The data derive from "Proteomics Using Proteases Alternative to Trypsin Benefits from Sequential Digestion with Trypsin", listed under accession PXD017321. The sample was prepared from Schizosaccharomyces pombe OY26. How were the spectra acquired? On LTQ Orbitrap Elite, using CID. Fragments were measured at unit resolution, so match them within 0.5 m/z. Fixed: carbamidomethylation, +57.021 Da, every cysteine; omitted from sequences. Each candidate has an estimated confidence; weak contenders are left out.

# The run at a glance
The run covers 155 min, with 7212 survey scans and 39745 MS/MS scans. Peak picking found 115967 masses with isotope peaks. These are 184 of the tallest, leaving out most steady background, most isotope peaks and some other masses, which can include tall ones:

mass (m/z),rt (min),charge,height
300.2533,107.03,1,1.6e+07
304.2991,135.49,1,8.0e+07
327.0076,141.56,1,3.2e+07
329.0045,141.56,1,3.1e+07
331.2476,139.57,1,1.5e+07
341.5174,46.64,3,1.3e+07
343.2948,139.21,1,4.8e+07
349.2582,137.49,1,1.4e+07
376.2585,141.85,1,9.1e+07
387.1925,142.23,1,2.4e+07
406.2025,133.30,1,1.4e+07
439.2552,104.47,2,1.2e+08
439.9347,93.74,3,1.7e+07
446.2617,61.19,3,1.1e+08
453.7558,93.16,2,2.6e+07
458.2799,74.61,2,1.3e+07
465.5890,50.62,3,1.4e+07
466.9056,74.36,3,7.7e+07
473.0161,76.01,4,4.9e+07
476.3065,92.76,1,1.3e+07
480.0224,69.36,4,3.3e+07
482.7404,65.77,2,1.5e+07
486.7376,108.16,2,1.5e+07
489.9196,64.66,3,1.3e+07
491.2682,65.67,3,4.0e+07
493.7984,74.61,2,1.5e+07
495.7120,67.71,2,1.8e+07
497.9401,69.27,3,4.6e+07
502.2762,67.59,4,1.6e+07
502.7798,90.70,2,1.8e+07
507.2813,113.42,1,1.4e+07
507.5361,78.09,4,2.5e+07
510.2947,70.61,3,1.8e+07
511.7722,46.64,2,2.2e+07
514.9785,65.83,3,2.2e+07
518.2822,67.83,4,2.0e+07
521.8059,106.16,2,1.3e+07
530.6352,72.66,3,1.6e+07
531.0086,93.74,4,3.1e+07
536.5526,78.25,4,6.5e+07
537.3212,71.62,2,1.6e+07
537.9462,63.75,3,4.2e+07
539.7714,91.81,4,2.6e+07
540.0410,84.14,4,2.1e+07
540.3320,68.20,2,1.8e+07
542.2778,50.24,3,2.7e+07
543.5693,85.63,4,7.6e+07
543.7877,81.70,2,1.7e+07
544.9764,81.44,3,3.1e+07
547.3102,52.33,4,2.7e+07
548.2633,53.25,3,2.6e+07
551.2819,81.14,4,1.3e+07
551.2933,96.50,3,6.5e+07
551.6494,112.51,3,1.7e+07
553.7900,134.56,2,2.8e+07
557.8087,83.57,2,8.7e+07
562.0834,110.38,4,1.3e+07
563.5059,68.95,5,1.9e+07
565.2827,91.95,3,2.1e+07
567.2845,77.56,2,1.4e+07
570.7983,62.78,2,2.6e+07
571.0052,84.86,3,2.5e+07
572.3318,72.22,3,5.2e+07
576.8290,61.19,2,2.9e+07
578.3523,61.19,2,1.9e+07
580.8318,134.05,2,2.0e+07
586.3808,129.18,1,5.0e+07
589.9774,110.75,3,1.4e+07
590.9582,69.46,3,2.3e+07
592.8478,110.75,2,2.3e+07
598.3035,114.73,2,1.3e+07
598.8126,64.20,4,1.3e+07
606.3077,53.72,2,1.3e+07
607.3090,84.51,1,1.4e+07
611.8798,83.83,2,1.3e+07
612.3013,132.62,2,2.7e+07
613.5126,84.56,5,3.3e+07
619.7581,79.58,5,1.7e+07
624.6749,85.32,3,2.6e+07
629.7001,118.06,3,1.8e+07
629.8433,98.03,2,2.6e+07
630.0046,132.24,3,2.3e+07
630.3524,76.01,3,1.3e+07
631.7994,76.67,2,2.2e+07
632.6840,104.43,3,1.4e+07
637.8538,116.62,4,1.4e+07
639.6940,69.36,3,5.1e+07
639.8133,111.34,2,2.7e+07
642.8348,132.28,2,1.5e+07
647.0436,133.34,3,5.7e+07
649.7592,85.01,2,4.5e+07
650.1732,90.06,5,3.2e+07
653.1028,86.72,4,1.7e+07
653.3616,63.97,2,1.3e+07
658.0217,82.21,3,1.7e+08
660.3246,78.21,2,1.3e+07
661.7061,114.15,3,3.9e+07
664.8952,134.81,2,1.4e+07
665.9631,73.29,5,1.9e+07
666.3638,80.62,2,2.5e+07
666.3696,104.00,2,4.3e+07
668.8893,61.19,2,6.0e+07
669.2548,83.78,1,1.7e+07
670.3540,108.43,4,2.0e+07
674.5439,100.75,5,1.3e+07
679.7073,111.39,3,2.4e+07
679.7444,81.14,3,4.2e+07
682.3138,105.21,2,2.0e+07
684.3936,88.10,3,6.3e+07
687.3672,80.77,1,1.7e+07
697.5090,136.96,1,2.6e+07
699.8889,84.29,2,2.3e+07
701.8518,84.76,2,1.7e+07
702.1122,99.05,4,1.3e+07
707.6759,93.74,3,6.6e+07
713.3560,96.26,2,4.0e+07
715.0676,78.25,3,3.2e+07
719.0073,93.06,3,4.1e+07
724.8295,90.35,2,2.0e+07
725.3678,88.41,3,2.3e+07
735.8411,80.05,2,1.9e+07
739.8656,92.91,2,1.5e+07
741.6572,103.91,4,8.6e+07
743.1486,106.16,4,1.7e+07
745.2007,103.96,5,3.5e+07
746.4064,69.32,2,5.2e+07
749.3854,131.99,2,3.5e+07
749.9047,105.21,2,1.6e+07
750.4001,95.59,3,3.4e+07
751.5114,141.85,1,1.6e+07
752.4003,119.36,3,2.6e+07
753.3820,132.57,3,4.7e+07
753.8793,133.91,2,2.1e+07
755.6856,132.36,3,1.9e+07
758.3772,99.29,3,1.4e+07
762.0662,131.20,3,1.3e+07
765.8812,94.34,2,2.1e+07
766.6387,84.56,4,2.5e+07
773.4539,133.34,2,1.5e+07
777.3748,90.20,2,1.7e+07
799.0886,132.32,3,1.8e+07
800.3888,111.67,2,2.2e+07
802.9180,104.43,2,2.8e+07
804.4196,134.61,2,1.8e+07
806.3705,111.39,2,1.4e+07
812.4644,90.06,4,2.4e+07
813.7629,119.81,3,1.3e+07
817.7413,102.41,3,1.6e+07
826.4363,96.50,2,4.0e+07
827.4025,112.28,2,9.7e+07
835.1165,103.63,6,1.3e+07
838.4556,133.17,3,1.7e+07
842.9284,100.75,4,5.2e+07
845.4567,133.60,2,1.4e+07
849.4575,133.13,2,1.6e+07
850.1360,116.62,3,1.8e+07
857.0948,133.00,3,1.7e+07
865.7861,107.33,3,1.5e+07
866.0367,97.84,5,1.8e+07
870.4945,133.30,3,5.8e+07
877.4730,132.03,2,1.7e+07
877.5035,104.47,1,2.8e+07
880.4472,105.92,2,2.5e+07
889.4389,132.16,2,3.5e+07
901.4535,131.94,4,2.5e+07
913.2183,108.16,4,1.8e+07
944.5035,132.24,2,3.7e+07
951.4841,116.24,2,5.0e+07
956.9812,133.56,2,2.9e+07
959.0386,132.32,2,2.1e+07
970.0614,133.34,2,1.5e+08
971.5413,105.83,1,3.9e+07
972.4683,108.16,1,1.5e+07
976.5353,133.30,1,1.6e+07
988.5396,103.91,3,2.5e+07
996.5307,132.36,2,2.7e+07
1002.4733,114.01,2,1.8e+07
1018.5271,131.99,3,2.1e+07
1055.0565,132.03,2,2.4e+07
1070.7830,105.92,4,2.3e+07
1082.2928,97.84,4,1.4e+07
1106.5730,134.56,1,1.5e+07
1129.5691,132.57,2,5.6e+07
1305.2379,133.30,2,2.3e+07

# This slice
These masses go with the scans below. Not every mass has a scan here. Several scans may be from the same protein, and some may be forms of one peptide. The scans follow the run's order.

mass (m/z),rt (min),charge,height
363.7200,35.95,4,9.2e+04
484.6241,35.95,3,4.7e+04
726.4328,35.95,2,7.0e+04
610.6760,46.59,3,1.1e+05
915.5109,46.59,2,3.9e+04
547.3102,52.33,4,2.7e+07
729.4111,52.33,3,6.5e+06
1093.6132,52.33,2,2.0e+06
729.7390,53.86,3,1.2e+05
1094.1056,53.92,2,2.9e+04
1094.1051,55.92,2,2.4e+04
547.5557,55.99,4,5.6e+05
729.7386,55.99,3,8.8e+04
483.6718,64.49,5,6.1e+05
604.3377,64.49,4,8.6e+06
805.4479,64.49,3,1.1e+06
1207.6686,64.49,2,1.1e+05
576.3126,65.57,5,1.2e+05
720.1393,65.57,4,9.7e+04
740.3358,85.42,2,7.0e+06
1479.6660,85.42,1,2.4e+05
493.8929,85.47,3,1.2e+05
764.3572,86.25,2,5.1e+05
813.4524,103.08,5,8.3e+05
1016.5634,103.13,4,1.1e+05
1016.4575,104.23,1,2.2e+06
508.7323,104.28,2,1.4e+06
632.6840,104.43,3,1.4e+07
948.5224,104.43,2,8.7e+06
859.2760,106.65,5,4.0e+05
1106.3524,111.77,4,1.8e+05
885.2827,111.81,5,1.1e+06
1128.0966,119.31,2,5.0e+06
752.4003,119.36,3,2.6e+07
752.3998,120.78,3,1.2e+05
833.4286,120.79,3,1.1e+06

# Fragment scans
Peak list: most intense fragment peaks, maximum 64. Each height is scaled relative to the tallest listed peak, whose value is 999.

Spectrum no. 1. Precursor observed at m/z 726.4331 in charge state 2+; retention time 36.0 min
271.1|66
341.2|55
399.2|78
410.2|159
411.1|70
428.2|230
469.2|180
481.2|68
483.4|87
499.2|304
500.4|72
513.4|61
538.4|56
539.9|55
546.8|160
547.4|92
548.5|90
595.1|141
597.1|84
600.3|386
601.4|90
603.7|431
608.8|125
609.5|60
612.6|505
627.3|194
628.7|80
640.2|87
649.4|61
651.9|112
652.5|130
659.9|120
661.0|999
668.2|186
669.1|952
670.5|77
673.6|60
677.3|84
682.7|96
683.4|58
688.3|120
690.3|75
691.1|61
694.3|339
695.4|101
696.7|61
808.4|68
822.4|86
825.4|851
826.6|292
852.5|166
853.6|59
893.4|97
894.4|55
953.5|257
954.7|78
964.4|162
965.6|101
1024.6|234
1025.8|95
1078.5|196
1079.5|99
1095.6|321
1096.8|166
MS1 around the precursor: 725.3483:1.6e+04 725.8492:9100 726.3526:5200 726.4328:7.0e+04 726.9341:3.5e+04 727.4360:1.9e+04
Putative peptide: DIKAAKPKPENKL [0.99]
Assignments: [(410.2, "b4-H2O"), (428.2, "b4"), (481.2, "b5-H2O"), (499.2, "b5"), (500.4, "b5+i"), (600.3, "y5"), (601.4, "y5+i"), (612.6, "y11²⁺"), (627.3, "b6"), (661.0, "b12²⁺"), (669.1, "y12²⁺"), (808.4, "y7-NH3"), (825.4, "y7"), (826.6, "y7+i"), (852.5, "b8"), (853.6, "b8+i"), (953.5, "y8"), (954.7, "y8+i"), (1024.6, "y9"), (1078.5, "b10"), (1079.5, "b10+i"), (1095.6, "y10")]

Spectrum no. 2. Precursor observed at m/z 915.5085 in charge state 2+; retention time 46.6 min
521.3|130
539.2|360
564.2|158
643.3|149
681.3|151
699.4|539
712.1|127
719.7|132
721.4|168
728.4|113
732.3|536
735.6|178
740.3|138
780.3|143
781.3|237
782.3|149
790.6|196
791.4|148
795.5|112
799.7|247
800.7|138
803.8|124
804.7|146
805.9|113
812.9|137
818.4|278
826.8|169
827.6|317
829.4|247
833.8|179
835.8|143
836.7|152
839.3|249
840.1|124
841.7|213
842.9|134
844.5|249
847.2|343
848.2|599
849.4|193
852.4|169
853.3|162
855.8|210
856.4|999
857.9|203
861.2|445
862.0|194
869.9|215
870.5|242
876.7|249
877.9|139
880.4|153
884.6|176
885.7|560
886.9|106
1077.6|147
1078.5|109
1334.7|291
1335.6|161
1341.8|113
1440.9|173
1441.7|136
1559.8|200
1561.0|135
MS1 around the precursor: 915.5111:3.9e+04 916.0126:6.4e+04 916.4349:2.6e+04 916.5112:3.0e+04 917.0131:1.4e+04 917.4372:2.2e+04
Putative peptide: AAKPKPENKLTYQQLT [0.99]
Assignments: [(539.2, "b10²⁺"), (732.3, "y12²⁺"), (818.4, "b8-H2O"), (844.5, "y14²⁺"), (856.4, "b15²⁺"), (1077.6, "b10"), (1078.5, "b10+i"), (1334.7, "y11"), (1335.6, "y11+i"), (1341.8, "b12"), (1559.8, "y13"), (1561.0, "y13+i")]

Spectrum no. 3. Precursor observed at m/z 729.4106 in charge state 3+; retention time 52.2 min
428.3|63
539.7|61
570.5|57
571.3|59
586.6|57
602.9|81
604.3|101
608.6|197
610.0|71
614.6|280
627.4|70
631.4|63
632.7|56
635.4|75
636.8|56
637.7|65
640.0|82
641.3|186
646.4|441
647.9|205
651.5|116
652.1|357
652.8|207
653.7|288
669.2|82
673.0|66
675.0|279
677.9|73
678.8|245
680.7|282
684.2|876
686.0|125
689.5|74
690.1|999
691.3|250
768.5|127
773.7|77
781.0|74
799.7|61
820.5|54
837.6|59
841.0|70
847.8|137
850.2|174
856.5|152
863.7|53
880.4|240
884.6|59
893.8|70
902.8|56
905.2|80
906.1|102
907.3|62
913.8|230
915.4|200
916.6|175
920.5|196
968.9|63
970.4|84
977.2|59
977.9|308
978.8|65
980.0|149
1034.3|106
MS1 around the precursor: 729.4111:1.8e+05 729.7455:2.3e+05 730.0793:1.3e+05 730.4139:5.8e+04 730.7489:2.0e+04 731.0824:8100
Compared with scan 1, this peptide measures about 734.36 Da heavier. Recurring here: that scan's b4 and b6. Moved by the same mass, divided by the ion's charge: that scan's y11²⁺ to 980.0 (y17²⁺ here).
Putative peptide: DIKAAKPKPENKLTYQQLT [0.99]
Assignments: [(428.3, "b4"), (627.4, "b6"), (652.1, "y5 or b17³⁺"), (653.7, "y17³⁺"), (690.1, "b18³⁺"), (880.4, "y15²⁺"), (913.8, "b16²⁺"), (915.4, "y16²⁺"), (977.9, "b17²⁺"), (980.0, "y17²⁺"), (1034.3, "b18²⁺")]

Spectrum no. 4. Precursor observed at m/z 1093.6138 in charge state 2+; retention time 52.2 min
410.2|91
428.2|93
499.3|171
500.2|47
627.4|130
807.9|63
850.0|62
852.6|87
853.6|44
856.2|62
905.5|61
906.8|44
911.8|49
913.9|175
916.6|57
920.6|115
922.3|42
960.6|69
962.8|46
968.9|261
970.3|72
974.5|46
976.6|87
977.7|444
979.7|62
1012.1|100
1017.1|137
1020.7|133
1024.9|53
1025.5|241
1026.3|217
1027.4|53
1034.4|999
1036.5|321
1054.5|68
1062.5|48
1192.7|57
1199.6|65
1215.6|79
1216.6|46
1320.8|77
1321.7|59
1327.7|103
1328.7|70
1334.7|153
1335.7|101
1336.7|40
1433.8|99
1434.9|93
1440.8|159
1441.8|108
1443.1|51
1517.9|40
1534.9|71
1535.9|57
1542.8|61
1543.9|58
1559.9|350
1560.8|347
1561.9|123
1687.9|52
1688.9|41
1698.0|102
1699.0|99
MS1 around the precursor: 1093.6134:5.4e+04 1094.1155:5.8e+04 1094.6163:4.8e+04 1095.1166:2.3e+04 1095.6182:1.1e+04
Same neutral mass as scan 3, in a different charge state and at about the same time. The peaks in common include that scan's b4, b6, b17²⁺, b18²⁺ and y17²⁺.
Putative peptide: DIKAAKPKPENKLTYQQLT [0.99]
Assignments: [(410.2, "b4-H2O"), (428.2, "b4"), (499.3, "b5"), (500.2, "b5+i"), (627.4, "b6"), (852.6, "b8"), (853.6, "b8+i"), (976.6, "y8-H2O"), (977.7, "b17²⁺"), (979.7, "y17²⁺"), (1034.4, "b18²⁺"), (1036.5, "y18²⁺"), (1192.7, "b11"), (1320.8, "b12"), (1321.7, "b12+i"), (1334.7, "y11"), (1335.7, "y11+i"), (1433.8, "b13"), (1434.9, "b13+i"), (1517.9, "b14-NH3"), (1534.9, "b14"), (1535.9, "b14+i"), (1542.8, "y13-NH3"), (1543.9, "y13-NH3+i"), (1559.9, "y13"), (1560.8, "y13+i"), (1687.9, "y14"), (1688.9, "y14+i"), (1698.0, "b15"), (1699.0, "b15+i")]

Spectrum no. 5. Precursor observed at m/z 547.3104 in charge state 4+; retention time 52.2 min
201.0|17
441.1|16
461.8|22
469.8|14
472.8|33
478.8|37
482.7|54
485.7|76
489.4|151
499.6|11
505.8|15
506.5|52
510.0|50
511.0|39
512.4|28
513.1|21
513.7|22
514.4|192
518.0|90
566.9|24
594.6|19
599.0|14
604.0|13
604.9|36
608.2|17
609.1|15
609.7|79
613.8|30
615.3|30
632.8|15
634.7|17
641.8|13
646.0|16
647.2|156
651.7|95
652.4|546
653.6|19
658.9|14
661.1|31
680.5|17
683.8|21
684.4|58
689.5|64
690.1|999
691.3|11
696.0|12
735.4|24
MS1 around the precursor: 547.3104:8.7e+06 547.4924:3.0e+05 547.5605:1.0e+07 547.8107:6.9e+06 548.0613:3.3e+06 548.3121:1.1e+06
Putative peptide: DIKAAKPKPENKLTYQQLT [0.99]
Assignments: [(489.4, "y4"), (652.4, "y5"), (661.1, "b12²⁺"), (690.1, "b18³⁺"), (735.4, "y6-H2O")]

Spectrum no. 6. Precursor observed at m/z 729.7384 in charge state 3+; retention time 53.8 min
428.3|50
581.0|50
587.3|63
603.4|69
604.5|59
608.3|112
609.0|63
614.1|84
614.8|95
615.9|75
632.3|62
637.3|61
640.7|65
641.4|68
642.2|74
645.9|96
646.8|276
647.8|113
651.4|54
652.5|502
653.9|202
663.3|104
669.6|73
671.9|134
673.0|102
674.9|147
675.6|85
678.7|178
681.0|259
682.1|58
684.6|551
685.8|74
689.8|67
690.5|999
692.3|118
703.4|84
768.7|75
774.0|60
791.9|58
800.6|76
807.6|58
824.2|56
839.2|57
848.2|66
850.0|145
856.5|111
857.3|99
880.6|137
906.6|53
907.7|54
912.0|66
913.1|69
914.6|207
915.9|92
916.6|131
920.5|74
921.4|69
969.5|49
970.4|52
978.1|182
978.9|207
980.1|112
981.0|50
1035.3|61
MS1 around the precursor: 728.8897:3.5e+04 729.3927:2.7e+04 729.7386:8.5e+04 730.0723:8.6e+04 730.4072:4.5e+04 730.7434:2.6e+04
Relative to scan 4, this peptide measures about 0.98 Da heavier. The peaks in common include that scan's b4, b17²⁺ and y17²⁺.
Putative peptide: DIKAAKPKPEN(+0.98)KLTYQQLT [0.55] / DIKAAKPKPENKLTYQQ(+0.98)LT [0.05] / something else [0.40]
Localization is not certain.
Assignments for the leading candidate: [(428.3, "b4"), (653.9, "y17³⁺"), (690.5, "b18³⁺"), (850.0, "b15²⁺"), (880.6, "y15²⁺"), (915.9, "y16²⁺"), (978.1, "b17²⁺"), (980.1, "y17²⁺")]

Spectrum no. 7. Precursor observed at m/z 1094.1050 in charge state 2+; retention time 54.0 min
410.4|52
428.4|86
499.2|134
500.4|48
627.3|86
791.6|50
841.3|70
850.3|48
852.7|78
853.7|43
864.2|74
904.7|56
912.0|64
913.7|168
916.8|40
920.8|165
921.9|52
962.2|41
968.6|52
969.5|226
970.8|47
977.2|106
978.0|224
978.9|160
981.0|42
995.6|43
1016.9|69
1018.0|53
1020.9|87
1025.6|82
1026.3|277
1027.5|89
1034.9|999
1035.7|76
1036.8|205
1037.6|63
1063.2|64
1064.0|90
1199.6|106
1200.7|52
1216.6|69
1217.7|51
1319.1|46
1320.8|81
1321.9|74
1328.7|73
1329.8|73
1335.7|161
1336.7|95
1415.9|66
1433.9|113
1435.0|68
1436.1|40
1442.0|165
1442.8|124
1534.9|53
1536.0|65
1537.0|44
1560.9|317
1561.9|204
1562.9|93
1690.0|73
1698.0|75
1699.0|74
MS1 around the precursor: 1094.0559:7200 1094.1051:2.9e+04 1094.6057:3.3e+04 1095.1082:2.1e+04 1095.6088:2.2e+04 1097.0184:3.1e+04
Against scan 4, the neutral mass is about 0.98 Da heavier. The peaks in common include that scan's b8, b12, b13, b14, b15, b17²⁺, b18²⁺ and y18²⁺.
Putative peptide: DIKAAKPKPENKLTYQQ(+0.98)LT [0.50] / DIKAAKPKPENKLTYQ(+0.98)QLT [0.45]
Localization is not certain.
Assignments for the leading candidate: [(410.4, "b4-H2O"), (428.4, "b4"), (499.2, "b5"), (500.4, "b5+i"), (627.3, "b6"), (852.7, "b8"), (853.7, "b8+i"), (913.7, "b16²⁺"), (978.0, "b17²⁺"), (995.6, "y8"), (1034.9, "b18²⁺"), (1036.8, "y18²⁺"), (1320.8, "b12"), (1321.9, "b12+i"), (1335.7, "y11"), (1336.7, "y11+i"), (1415.9, "b13-H2O"), (1433.9, "b13"), (1435.0, "b13+i"), (1534.9, "b14"), (1560.9, "y13"), (1561.9, "y13+i"), (1698.0, "b15"), (1699.0, "b15+i")]

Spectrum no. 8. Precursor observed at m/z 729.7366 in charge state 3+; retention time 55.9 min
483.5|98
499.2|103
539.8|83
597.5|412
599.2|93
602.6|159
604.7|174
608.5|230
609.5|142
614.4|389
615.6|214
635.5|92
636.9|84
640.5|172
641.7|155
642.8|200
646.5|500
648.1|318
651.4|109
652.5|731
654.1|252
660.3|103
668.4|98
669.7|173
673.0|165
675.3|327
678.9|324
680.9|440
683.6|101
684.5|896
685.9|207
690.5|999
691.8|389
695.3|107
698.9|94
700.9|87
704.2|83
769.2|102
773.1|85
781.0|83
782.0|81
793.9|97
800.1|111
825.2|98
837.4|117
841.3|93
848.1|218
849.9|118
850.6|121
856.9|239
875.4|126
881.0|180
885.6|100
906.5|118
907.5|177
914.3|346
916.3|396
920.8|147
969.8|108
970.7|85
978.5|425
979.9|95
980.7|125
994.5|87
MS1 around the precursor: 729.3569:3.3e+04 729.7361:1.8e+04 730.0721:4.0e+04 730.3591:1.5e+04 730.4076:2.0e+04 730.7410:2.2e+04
Putative peptide: DIKAAKPKPEN(+0.98)KLTYQQLT [0.90]
Assignments: [(499.2, "b5"), (539.8, "b10²⁺"), (597.5, "b11²⁺"), (668.4, "y11²⁺"), (691.8, "y18³⁺"), (781.0, "y13²⁺"), (914.3, "b16²⁺"), (916.3, "y16²⁺"), (978.5, "b17²⁺"), (994.5, "y8")]

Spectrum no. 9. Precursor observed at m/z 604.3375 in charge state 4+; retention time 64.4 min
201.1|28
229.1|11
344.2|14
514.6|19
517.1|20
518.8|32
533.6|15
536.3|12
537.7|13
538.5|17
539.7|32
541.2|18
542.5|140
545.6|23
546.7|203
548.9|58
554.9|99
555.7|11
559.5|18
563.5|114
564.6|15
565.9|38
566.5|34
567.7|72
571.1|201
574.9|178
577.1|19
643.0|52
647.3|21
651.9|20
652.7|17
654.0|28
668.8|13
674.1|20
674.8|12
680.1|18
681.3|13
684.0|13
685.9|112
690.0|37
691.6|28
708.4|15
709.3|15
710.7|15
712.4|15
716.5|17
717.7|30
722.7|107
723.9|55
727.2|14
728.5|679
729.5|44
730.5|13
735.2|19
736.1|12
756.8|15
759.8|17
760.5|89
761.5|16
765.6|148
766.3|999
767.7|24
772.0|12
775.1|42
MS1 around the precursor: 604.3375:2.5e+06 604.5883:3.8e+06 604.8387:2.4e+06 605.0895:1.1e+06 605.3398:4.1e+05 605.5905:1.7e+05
Putative peptide: DLDIKAAKPKPENKLTYQQLT [0.99]
Assignments: [(201.1, "a2"), (554.9, "y9²⁺ or b15³⁺"), (563.5, "y14³⁺"), (654.0, "b12²⁺"), (728.5, "b19³⁺"), (766.3, "b14-H2O²⁺ or b20³⁺"), (775.1, "b14²⁺")]

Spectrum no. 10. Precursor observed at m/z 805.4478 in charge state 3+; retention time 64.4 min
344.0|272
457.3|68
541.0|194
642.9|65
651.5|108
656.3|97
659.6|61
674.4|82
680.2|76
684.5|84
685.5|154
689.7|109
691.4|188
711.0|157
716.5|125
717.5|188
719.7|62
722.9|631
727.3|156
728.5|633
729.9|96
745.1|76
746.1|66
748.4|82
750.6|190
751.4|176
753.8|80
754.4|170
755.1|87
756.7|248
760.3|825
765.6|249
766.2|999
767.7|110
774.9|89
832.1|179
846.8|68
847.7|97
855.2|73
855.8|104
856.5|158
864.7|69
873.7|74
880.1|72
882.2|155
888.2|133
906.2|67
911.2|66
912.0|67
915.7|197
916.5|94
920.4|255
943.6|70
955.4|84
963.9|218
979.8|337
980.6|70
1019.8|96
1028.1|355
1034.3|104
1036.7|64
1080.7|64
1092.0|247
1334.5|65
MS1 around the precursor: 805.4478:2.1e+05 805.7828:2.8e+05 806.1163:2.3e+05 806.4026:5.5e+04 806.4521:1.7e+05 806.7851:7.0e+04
Compared with scan 4, this peptide measures about 228.11 Da heavier. The peaks in common include scan 4's y11 and y17²⁺. Shifted by that mass, divided by the ion's charge: that scan's b4 to 656.3 (b6 here), b5 to 727.3 (b7 here), b8 to 1080.7 (b10 here), b17²⁺ to 1092.0 (b19²⁺ here).
Putative peptide: DLDIKAAKPKPENKLTYQQLT [0.99]
Assignments: [(344.0, "b3"), (457.3, "b4"), (541.0, "b10²⁺"), (642.9, "b17³⁺"), (656.3, "b6"), (691.4, "y18³⁺"), (711.0, "b13²⁺"), (722.9, "y12-H2O²⁺"), (727.3, "b7"), (728.5, "b19³⁺"), (766.2, "b14-H2O²⁺ or b20³⁺"), (774.9, "b14²⁺"), (880.1, "y15²⁺"), (882.2, "b16²⁺"), (915.7, "y16²⁺"), (963.9, "b17²⁺"), (979.8, "y17²⁺"), (1080.7, "b10"), (1092.0, "b19²⁺"), (1334.5, "y11")]

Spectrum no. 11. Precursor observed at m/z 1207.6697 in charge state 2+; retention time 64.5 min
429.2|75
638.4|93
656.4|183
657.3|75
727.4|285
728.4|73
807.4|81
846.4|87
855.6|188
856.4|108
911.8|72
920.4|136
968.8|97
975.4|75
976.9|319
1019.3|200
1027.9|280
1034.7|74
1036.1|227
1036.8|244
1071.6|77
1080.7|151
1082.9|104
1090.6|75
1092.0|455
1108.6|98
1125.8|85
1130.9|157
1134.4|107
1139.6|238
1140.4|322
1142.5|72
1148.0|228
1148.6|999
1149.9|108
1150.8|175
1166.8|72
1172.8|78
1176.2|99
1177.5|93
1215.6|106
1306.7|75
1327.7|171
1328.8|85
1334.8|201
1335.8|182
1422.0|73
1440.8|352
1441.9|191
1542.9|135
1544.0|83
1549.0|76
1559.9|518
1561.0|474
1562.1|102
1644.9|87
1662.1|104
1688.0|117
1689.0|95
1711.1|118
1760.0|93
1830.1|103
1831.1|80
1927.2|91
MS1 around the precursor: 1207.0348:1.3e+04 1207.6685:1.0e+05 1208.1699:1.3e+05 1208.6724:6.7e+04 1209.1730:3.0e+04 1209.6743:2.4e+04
The same neutral mass as scan 10, at another charge and at about the same time. Shared peaks include that scan's b6, b7, b10, b19²⁺ and y11.
Putative peptide: DLDIKAAKPKPENKLTYQQLT [0.99]
Assignments: [(429.2, "a4"), (638.4, "b6-H2O"), (656.4, "b6"), (657.3, "b6+i"), (727.4, "b7"), (728.4, "b7+i"), (855.6, "b8"), (856.4, "b8+i"), (1036.1, "y18²⁺"), (1080.7, "b10"), (1090.6, "y9-H2O"), (1092.0, "b19²⁺"), (1108.6, "y9"), (1148.6, "b20²⁺"), (1306.7, "b12"), (1334.8, "y11"), (1335.8, "y11+i"), (1542.9, "y13-NH3"), (1544.0, "y13-NH3+i"), (1549.0, "b14"), (1559.9, "y13"), (1561.0, "y13+i"), (1662.1, "b15"), (1688.0, "y14"), (1689.0, "y14+i"), (1830.1, "y16"), (1831.1, "y16+i")]

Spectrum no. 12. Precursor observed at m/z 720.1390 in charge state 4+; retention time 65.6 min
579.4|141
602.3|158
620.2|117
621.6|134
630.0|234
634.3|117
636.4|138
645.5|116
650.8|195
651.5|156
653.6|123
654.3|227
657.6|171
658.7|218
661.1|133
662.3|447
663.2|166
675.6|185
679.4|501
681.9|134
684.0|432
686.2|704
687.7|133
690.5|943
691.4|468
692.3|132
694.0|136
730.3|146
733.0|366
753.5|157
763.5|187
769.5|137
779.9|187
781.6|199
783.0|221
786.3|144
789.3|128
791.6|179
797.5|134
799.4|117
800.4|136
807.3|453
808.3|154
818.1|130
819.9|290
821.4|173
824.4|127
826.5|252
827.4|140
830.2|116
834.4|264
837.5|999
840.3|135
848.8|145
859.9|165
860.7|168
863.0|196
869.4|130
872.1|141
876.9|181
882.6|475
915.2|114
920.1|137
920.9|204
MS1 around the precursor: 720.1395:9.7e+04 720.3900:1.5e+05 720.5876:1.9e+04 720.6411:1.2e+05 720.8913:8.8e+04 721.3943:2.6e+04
Putative peptide: DGKYDLDIKAAKPKPENKLTYQQLT [0.90]
Assignments: [(807.3, "b7"), (808.3, "b7+i"), (882.6, "b23³⁺")]

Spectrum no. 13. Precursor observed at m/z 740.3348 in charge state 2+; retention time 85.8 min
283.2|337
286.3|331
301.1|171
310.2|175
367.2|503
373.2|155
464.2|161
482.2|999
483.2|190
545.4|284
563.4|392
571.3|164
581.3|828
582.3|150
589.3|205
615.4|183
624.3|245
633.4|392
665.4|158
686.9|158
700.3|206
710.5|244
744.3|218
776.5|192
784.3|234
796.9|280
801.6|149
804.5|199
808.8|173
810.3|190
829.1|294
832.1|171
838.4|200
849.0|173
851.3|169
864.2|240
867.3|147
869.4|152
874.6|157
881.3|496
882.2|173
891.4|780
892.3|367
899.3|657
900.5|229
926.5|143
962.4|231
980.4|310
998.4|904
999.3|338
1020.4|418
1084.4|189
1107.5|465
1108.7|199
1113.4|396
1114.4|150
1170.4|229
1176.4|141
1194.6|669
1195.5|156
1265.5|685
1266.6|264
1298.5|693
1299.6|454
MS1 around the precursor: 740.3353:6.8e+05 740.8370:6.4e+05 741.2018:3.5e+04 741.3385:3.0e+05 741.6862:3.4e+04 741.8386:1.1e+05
Putative peptide: DVASSEFYVDGKY [0.99]
Assignments: [(286.3, "b3"), (310.2, "y2"), (367.2, "y3"), (464.2, "y4-H2O"), (482.2, "y4"), (483.2, "y4+i"), (571.3, "b6-H2O"), (581.3, "y5"), (582.3, "y5+i"), (589.3, "b6"), (633.4, "y11²⁺"), (744.3, "y6"), (891.4, "y7"), (892.3, "y7+i"), (899.3, "b8"), (900.5, "b8+i"), (980.4, "b9-H2O"), (998.4, "b9"), (999.3, "b9+i"), (1020.4, "y8"), (1107.5, "y9"), (1108.7, "y9+i"), (1113.4, "b10"), (1114.4, "b10+i"), (1170.4, "b11"), (1194.6, "y10"), (1195.5, "y10+i"), (1265.5, "y11"), (1266.6, "y11+i"), (1298.5, "b12"), (1299.6, "b12+i")]

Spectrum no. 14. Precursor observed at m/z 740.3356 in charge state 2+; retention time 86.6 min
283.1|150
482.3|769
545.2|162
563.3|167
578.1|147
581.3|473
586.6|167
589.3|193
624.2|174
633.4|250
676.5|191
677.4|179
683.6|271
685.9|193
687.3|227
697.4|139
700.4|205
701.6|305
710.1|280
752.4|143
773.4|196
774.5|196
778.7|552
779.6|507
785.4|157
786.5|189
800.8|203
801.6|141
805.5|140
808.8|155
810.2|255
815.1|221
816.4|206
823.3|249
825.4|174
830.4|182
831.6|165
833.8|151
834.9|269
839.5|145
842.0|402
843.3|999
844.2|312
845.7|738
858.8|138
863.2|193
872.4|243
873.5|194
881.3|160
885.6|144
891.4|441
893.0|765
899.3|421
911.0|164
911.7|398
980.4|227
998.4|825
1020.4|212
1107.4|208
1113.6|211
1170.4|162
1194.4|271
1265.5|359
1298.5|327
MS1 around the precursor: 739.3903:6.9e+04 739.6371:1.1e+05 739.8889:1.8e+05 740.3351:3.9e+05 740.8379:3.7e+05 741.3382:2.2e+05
Same precursor as scan 13. The peaks in common include scan 13's y4, y5, y7, y8, y9, y10, y11 and y11²⁺.
Putative peptide: DVASSEFYVDGKY [0.99]
Assignments: [(482.3, "y4"), (563.3, "y5-H2O"), (581.3, "y5"), (589.3, "b6"), (633.4, "y11²⁺"), (881.3, "b8-H2O"), (891.4, "y7"), (899.3, "b8"), (980.4, "b9-H2O"), (998.4, "b9"), (1020.4, "y8"), (1107.4, "y9"), (1170.4, "b11"), (1194.4, "y10"), (1265.5, "y11"), (1298.5, "b12")]

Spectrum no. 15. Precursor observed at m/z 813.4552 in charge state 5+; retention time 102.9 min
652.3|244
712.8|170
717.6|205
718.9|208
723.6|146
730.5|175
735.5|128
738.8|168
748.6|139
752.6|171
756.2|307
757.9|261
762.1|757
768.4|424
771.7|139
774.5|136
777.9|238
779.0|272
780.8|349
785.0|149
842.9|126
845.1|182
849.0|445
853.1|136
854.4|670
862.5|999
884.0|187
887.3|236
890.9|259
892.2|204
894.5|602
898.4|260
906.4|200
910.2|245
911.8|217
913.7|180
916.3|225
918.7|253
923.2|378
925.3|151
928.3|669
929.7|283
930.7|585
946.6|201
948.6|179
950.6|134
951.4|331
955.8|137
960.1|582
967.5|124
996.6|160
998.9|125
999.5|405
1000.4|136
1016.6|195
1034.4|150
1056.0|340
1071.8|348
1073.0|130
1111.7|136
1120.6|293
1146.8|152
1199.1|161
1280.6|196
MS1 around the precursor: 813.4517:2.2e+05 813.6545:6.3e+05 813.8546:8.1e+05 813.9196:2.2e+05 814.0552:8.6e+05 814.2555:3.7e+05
Putative peptide: DIKAAKPKPENKLTYQQLTDLYVELSKKYPIVSIE [0.90]
Assignments: [(762.1, "b20³⁺"), (913.7, "b16²⁺"), (948.6, "y8"), (999.5, "y17²⁺"), (1034.4, "b18²⁺"), (1056.0, "y18²⁺")]

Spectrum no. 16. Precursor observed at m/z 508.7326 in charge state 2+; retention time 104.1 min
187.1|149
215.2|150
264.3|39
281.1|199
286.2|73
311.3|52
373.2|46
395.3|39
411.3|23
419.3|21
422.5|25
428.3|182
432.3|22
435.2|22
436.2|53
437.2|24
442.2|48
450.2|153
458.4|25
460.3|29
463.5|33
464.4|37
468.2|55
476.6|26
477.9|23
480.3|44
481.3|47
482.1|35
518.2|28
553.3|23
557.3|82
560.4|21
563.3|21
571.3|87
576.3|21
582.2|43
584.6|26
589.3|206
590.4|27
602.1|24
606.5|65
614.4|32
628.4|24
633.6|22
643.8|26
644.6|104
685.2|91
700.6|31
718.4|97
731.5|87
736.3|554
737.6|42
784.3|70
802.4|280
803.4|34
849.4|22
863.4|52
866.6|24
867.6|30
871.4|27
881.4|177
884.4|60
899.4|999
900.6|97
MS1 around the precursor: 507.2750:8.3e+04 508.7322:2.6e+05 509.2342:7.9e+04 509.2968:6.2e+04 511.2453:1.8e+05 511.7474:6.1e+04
Against scan 13, the neutral mass is about 463.20 Da lighter. The peaks in common include scan 13's b3, b6 and b8. Moved by the same mass: scan 13's y6 to 281.1 (y2 here), y7 to 428.3 (y3 here), y8 to 557.3 (y4 here), y10 to 731.5 (y6 here), y11 to 802.4 (y7 here).
Putative peptide: DVASSEFYV [0.99]
Assignments: [(187.1, "a2"), (215.2, "b2"), (281.1, "y2"), (286.2, "b3"), (373.2, "b4"), (428.3, "y3"), (442.2, "b5-H2O"), (460.3, "b5"), (557.3, "y4"), (571.3, "b6-H2O"), (589.3, "b6"), (590.4, "b6+i"), (718.4, "b7-H2O"), (731.5, "y6"), (736.3, "b7"), (784.3, "y7-H2O"), (802.4, "y7"), (803.4, "y7+i"), (871.4, "a8"), (881.4, "b8-H2O"), (899.4, "b8"), (900.6, "b8+i")]

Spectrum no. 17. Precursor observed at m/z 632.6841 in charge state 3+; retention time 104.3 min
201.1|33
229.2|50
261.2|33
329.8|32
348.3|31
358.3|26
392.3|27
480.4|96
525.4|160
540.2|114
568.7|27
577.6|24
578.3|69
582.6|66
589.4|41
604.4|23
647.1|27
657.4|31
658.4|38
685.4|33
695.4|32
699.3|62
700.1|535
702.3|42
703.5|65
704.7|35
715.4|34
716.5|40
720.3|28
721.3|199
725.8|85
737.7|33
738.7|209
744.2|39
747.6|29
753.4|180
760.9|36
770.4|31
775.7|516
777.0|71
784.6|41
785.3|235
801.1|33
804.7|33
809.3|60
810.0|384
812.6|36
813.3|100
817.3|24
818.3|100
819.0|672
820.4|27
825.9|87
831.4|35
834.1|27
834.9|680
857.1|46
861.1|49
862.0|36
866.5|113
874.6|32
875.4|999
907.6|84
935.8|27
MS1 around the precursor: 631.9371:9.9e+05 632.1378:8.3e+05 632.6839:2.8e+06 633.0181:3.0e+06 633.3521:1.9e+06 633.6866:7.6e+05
Putative peptide: DLYVELSKKYPIVSIE [0.99]
Assignments: [(229.2, "b2"), (261.2, "y2"), (348.3, "y3"), (657.4, "y6"), (703.5, "y12²⁺"), (715.4, "b6-H2O"), (725.8, "b12²⁺"), (753.4, "y13²⁺"), (818.3, "b14²⁺"), (825.9, "y14-NH3²⁺ or y14-H2O²⁺"), (834.9, "y14²⁺"), (875.4, "b15²⁺")]

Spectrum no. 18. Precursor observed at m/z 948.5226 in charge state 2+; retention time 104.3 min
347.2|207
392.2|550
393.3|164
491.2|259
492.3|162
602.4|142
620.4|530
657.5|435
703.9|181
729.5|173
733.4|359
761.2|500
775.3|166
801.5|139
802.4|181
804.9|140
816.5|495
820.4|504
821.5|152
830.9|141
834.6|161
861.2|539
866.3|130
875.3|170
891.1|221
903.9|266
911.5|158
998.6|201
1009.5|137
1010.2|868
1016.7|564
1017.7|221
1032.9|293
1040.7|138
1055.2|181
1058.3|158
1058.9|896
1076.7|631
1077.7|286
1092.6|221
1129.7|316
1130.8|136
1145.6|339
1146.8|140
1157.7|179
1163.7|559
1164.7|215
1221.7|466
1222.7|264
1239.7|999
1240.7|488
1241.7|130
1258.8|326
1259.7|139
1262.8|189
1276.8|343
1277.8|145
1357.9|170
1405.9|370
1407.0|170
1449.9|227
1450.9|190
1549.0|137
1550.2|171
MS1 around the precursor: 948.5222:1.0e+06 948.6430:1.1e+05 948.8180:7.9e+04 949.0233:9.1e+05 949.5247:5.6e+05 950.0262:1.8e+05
Putative peptide: DLYVELSKKYPIVSIE [0.99]
Assignments: [(392.2, "b3"), (393.3, "b3+i"), (491.2, "b4"), (602.4, "b5-H2O"), (620.4, "b5"), (657.5, "y6"), (733.4, "b6"), (802.4, "b7-H2O or y7-H2O"), (820.4, "b7 or y7"), (834.6, "y14²⁺"), (891.1, "y15²⁺"), (1076.7, "y9"), (1077.7, "y9+i"), (1163.7, "y10"), (1164.7, "y10+i"), (1221.7, "b10-H2O"), (1239.7, "b10"), (1240.7, "b10+i"), (1276.8, "y11"), (1277.8, "y11+i"), (1405.9, "y12"), (1407.0, "y12+i"), (1449.9, "b12"), (1450.9, "b12+i"), (1549.0, "b13")]

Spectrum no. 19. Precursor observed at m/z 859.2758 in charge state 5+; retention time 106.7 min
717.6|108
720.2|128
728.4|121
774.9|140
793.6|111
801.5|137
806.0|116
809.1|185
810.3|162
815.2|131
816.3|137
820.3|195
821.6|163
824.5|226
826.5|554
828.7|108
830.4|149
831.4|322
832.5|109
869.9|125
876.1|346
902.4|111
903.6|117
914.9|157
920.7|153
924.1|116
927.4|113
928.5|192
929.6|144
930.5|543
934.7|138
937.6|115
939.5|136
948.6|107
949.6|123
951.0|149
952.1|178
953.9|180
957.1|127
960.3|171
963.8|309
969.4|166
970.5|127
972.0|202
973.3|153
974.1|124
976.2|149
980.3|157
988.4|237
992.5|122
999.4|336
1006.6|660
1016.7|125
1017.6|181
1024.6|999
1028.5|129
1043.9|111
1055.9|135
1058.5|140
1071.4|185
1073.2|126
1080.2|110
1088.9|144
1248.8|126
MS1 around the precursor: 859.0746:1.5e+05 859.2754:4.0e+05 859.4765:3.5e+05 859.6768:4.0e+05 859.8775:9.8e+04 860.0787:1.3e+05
Putative peptide: DLDIKAAKPKPENKLTYQQLTDLYVELSKKYPIVSIE at M+1 [0.75] / something else [0.25]
Assignments: [(831.4, "b15²⁺"), (948.6, "y8"), (963.8, "b17²⁺"), (1055.9, "y18²⁺")]

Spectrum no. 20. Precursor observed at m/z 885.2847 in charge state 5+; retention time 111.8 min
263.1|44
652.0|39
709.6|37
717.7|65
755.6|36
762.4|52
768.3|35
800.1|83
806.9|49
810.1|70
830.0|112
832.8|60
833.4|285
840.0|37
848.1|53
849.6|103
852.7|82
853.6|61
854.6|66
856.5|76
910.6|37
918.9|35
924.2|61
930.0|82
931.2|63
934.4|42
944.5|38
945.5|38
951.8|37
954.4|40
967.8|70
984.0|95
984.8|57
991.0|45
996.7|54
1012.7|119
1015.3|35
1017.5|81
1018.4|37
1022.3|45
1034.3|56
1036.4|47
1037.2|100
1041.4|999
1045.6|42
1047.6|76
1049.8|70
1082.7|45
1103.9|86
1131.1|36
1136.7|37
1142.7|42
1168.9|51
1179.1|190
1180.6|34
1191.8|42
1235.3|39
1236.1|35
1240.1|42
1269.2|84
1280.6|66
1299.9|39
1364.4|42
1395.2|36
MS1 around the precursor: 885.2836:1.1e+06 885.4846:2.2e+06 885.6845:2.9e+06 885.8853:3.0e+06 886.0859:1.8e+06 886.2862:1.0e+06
Putative peptide: DIKAAKPKPENKLTYQQLTDLYVELSKKYPIVSIEDPF [0.90]
Assignments: [(263.1, "y2"), (849.6, "b15²⁺"), (852.7, "b8"), (930.0, "b24³⁺"), (1179.1, "y20²⁺"), (1235.3, "y21²⁺")]

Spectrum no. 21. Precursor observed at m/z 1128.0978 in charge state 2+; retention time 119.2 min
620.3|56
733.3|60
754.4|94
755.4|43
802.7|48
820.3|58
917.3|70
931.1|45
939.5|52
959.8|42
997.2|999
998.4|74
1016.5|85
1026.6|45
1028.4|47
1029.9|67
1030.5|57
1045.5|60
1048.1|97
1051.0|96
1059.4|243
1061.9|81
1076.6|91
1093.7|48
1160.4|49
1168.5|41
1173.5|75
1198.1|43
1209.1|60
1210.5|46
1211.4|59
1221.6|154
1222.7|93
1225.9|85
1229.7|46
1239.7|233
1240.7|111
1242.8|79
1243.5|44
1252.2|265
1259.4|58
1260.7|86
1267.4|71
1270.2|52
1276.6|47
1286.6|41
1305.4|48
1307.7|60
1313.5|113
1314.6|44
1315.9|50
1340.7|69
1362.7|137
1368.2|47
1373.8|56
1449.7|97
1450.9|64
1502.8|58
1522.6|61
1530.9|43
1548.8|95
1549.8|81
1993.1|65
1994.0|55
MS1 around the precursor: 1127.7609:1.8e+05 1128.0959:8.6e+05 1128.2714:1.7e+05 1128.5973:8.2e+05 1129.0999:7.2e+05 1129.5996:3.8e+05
Compared with scan 18, the neutral mass is about 359.15 Da heavier. The peaks in common include that scan's b6, b10, b12 and b13. Moved by the same mass: scan 18's y6 to 1016.5 (y9 here), y10 to 1522.6 (y13 here).
Putative peptide: DLYVELSKKYPIVSIEDPF [0.99]
Assignments: [(733.3, "b6"), (820.3, "b7"), (939.5, "b16²⁺"), (997.2, "b17²⁺"), (1016.5, "y9"), (1059.4, "b9-NH3"), (1076.6, "b9"), (1221.6, "b10-H2O"), (1222.7, "b10-H2O+i"), (1239.7, "b10"), (1240.7, "b10+i"), (1307.7, "y11"), (1449.7, "b12"), (1450.9, "b12+i"), (1522.6, "y13"), (1530.9, "b13-H2O"), (1548.8, "b13"), (1549.8, "b13+i"), (1993.1, "b17"), (1994.0, "b17+i")]

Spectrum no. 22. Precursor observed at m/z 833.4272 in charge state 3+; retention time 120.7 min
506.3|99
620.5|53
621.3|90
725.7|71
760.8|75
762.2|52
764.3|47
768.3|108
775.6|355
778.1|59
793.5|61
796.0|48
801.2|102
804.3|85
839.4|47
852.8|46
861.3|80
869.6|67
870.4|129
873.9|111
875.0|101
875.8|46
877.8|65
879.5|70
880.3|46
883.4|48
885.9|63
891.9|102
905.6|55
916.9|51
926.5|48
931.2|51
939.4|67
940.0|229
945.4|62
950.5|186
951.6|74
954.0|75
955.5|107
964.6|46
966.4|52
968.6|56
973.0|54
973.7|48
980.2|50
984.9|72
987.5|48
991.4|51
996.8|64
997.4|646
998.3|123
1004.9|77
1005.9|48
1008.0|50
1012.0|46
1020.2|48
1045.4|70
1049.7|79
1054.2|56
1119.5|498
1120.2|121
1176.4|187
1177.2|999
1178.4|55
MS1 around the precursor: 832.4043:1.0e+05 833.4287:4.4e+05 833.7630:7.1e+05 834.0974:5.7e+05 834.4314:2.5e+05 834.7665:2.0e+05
Relative to scan 17, the neutral mass is about 602.23 Da heavier. Shifted by that mass, divided by the ion's charge: scan 17's b14²⁺ to 1119.5 (b19²⁺ here), b15²⁺ to 1176.4 (b20²⁺ here), y3 to 950.5 (y8 here), y13²⁺ to 1054.2 (y18²⁺ here).
Putative peptide: DLYVELSKKYPIVSIEDPFDQ [0.99]
Assignments: [(506.3, "y4"), (621.3, "y5"), (940.0, "y16²⁺ or b16²⁺"), (950.5, "y8"), (951.6, "y8+i"), (997.4, "b17²⁺"), (1054.2, "y18²⁺"), (1119.5, "b19²⁺"), (1176.4, "b20²⁺")]

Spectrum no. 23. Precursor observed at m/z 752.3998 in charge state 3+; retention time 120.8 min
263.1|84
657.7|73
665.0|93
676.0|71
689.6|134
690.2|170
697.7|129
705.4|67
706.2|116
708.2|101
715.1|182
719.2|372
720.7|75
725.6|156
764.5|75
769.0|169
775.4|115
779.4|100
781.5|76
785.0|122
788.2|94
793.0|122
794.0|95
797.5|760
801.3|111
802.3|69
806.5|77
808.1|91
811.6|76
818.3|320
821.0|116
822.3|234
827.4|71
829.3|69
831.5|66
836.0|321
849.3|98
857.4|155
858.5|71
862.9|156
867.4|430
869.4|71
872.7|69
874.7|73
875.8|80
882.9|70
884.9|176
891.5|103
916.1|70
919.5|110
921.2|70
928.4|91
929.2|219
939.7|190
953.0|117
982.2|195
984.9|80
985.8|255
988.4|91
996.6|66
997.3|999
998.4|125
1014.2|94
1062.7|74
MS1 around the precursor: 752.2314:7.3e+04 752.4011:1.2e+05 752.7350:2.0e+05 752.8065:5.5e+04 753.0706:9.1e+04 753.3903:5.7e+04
Compared with scan 17, the neutral mass is about 359.15 Da heavier. Recurring here: scan 17's b12²⁺. Shifted by that mass, divided by the ion's charge: that scan's y12²⁺ to 882.9 (y15²⁺ here), y14²⁺ to 1014.2 (y17²⁺ here).
Putative peptide: DLYVELSKKYPIVSIEDPF [0.99]
Assignments: [(263.1, "y2"), (697.7, "b18³⁺"), (705.4, "a6"), (725.6, "b12²⁺"), (775.4, "b13²⁺"), (806.5, "y7"), (818.3, "y14²⁺ or b14²⁺"), (882.9, "y15²⁺"), (919.5, "y8"), (939.7, "b16²⁺"), (997.3, "b17²⁺"), (1014.2, "y17²⁺")]

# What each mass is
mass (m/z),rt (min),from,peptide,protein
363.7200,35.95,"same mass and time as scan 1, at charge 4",DIKAAKPKPENKL,eno101
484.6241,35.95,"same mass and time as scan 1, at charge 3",DIKAAKPKPENKL,eno101
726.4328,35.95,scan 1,DIKAAKPKPENKL,eno101
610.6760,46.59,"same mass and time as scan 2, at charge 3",AAKPKPENKLTYQQLT,eno101
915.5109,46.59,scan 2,AAKPKPENKLTYQQLT,eno101
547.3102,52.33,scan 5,DIKAAKPKPENKLTYQQLT,eno101
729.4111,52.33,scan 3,DIKAAKPKPENKLTYQQLT,eno101
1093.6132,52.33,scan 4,DIKAAKPKPENKLTYQQLT,eno101
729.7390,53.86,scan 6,DIKAAKPKPEN(+0.98)KLTYQQLT (uncertain),"eno101, if the peptide is right"
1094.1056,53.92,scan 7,DIKAAKPKPENKLTYQQ(+0.98)LT (site uncertain),eno101
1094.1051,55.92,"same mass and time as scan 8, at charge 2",DIKAAKPKPEN(+0.98)KLTYQQLT,eno101
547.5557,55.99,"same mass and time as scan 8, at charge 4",DIKAAKPKPEN(+0.98)KLTYQQLT,eno101
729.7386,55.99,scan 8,DIKAAKPKPEN(+0.98)KLTYQQLT,eno101
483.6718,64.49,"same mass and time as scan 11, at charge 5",DLDIKAAKPKPENKLTYQQLT,eno101
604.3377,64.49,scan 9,DLDIKAAKPKPENKLTYQQLT,eno101
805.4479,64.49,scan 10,DLDIKAAKPKPENKLTYQQLT,eno101
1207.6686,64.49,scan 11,DLDIKAAKPKPENKLTYQQLT,eno101
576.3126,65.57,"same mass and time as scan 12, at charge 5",DGKYDLDIKAAKPKPENKLTYQQLT,eno101
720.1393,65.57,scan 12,DGKYDLDIKAAKPKPENKLTYQQLT,eno101
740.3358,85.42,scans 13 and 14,DVASSEFYVDGKY,eno101
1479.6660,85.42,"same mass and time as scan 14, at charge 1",DVASSEFYVDGKY,eno101
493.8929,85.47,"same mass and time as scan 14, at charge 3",DVASSEFYVDGKY,eno101
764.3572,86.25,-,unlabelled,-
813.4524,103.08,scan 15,DIKAAKPKPENKLTYQQLTDLYVELSKKYPIVSIE,eno101
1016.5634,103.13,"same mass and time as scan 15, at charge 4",DIKAAKPKPENKLTYQQLTDLYVELSKKYPIVSIE,eno101
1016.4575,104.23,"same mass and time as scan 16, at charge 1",DVASSEFYV,eno101
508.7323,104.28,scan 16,DVASSEFYV,eno101
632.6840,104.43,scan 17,DLYVELSKKYPIVSIE,eno101
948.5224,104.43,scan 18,DLYVELSKKYPIVSIE,eno101
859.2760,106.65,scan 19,DLDIKAAKPKPENKLTYQQLTDLYVELSKKYPIVSIE at M+1 (uncertain),"eno101, if the peptide is right"
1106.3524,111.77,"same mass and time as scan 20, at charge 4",DIKAAKPKPENKLTYQQLTDLYVELSKKYPIVSIEDPF,eno101
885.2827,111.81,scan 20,DIKAAKPKPENKLTYQQLTDLYVELSKKYPIVSIEDPF,eno101
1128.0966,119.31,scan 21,DLYVELSKKYPIVSIEDPF,eno101
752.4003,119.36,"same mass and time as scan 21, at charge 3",DLYVELSKKYPIVSIEDPF,eno101
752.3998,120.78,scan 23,DLYVELSKKYPIVSIEDPF,eno101
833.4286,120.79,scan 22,DLYVELSKKYPIVSIEDPFDQ,eno101

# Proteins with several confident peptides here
- Scans 1, 2, 3, 4, 5, 7, 8, 9, 10, 11, 12, 13, 14, 15, 16, 17, 18, 20, 21, 22 and 23: 12 peptides of Enolase 1-1 (eno101, P40370). These scans cover residues 246-300 of its 439 residues. Scans 6 and 19 may belong here too.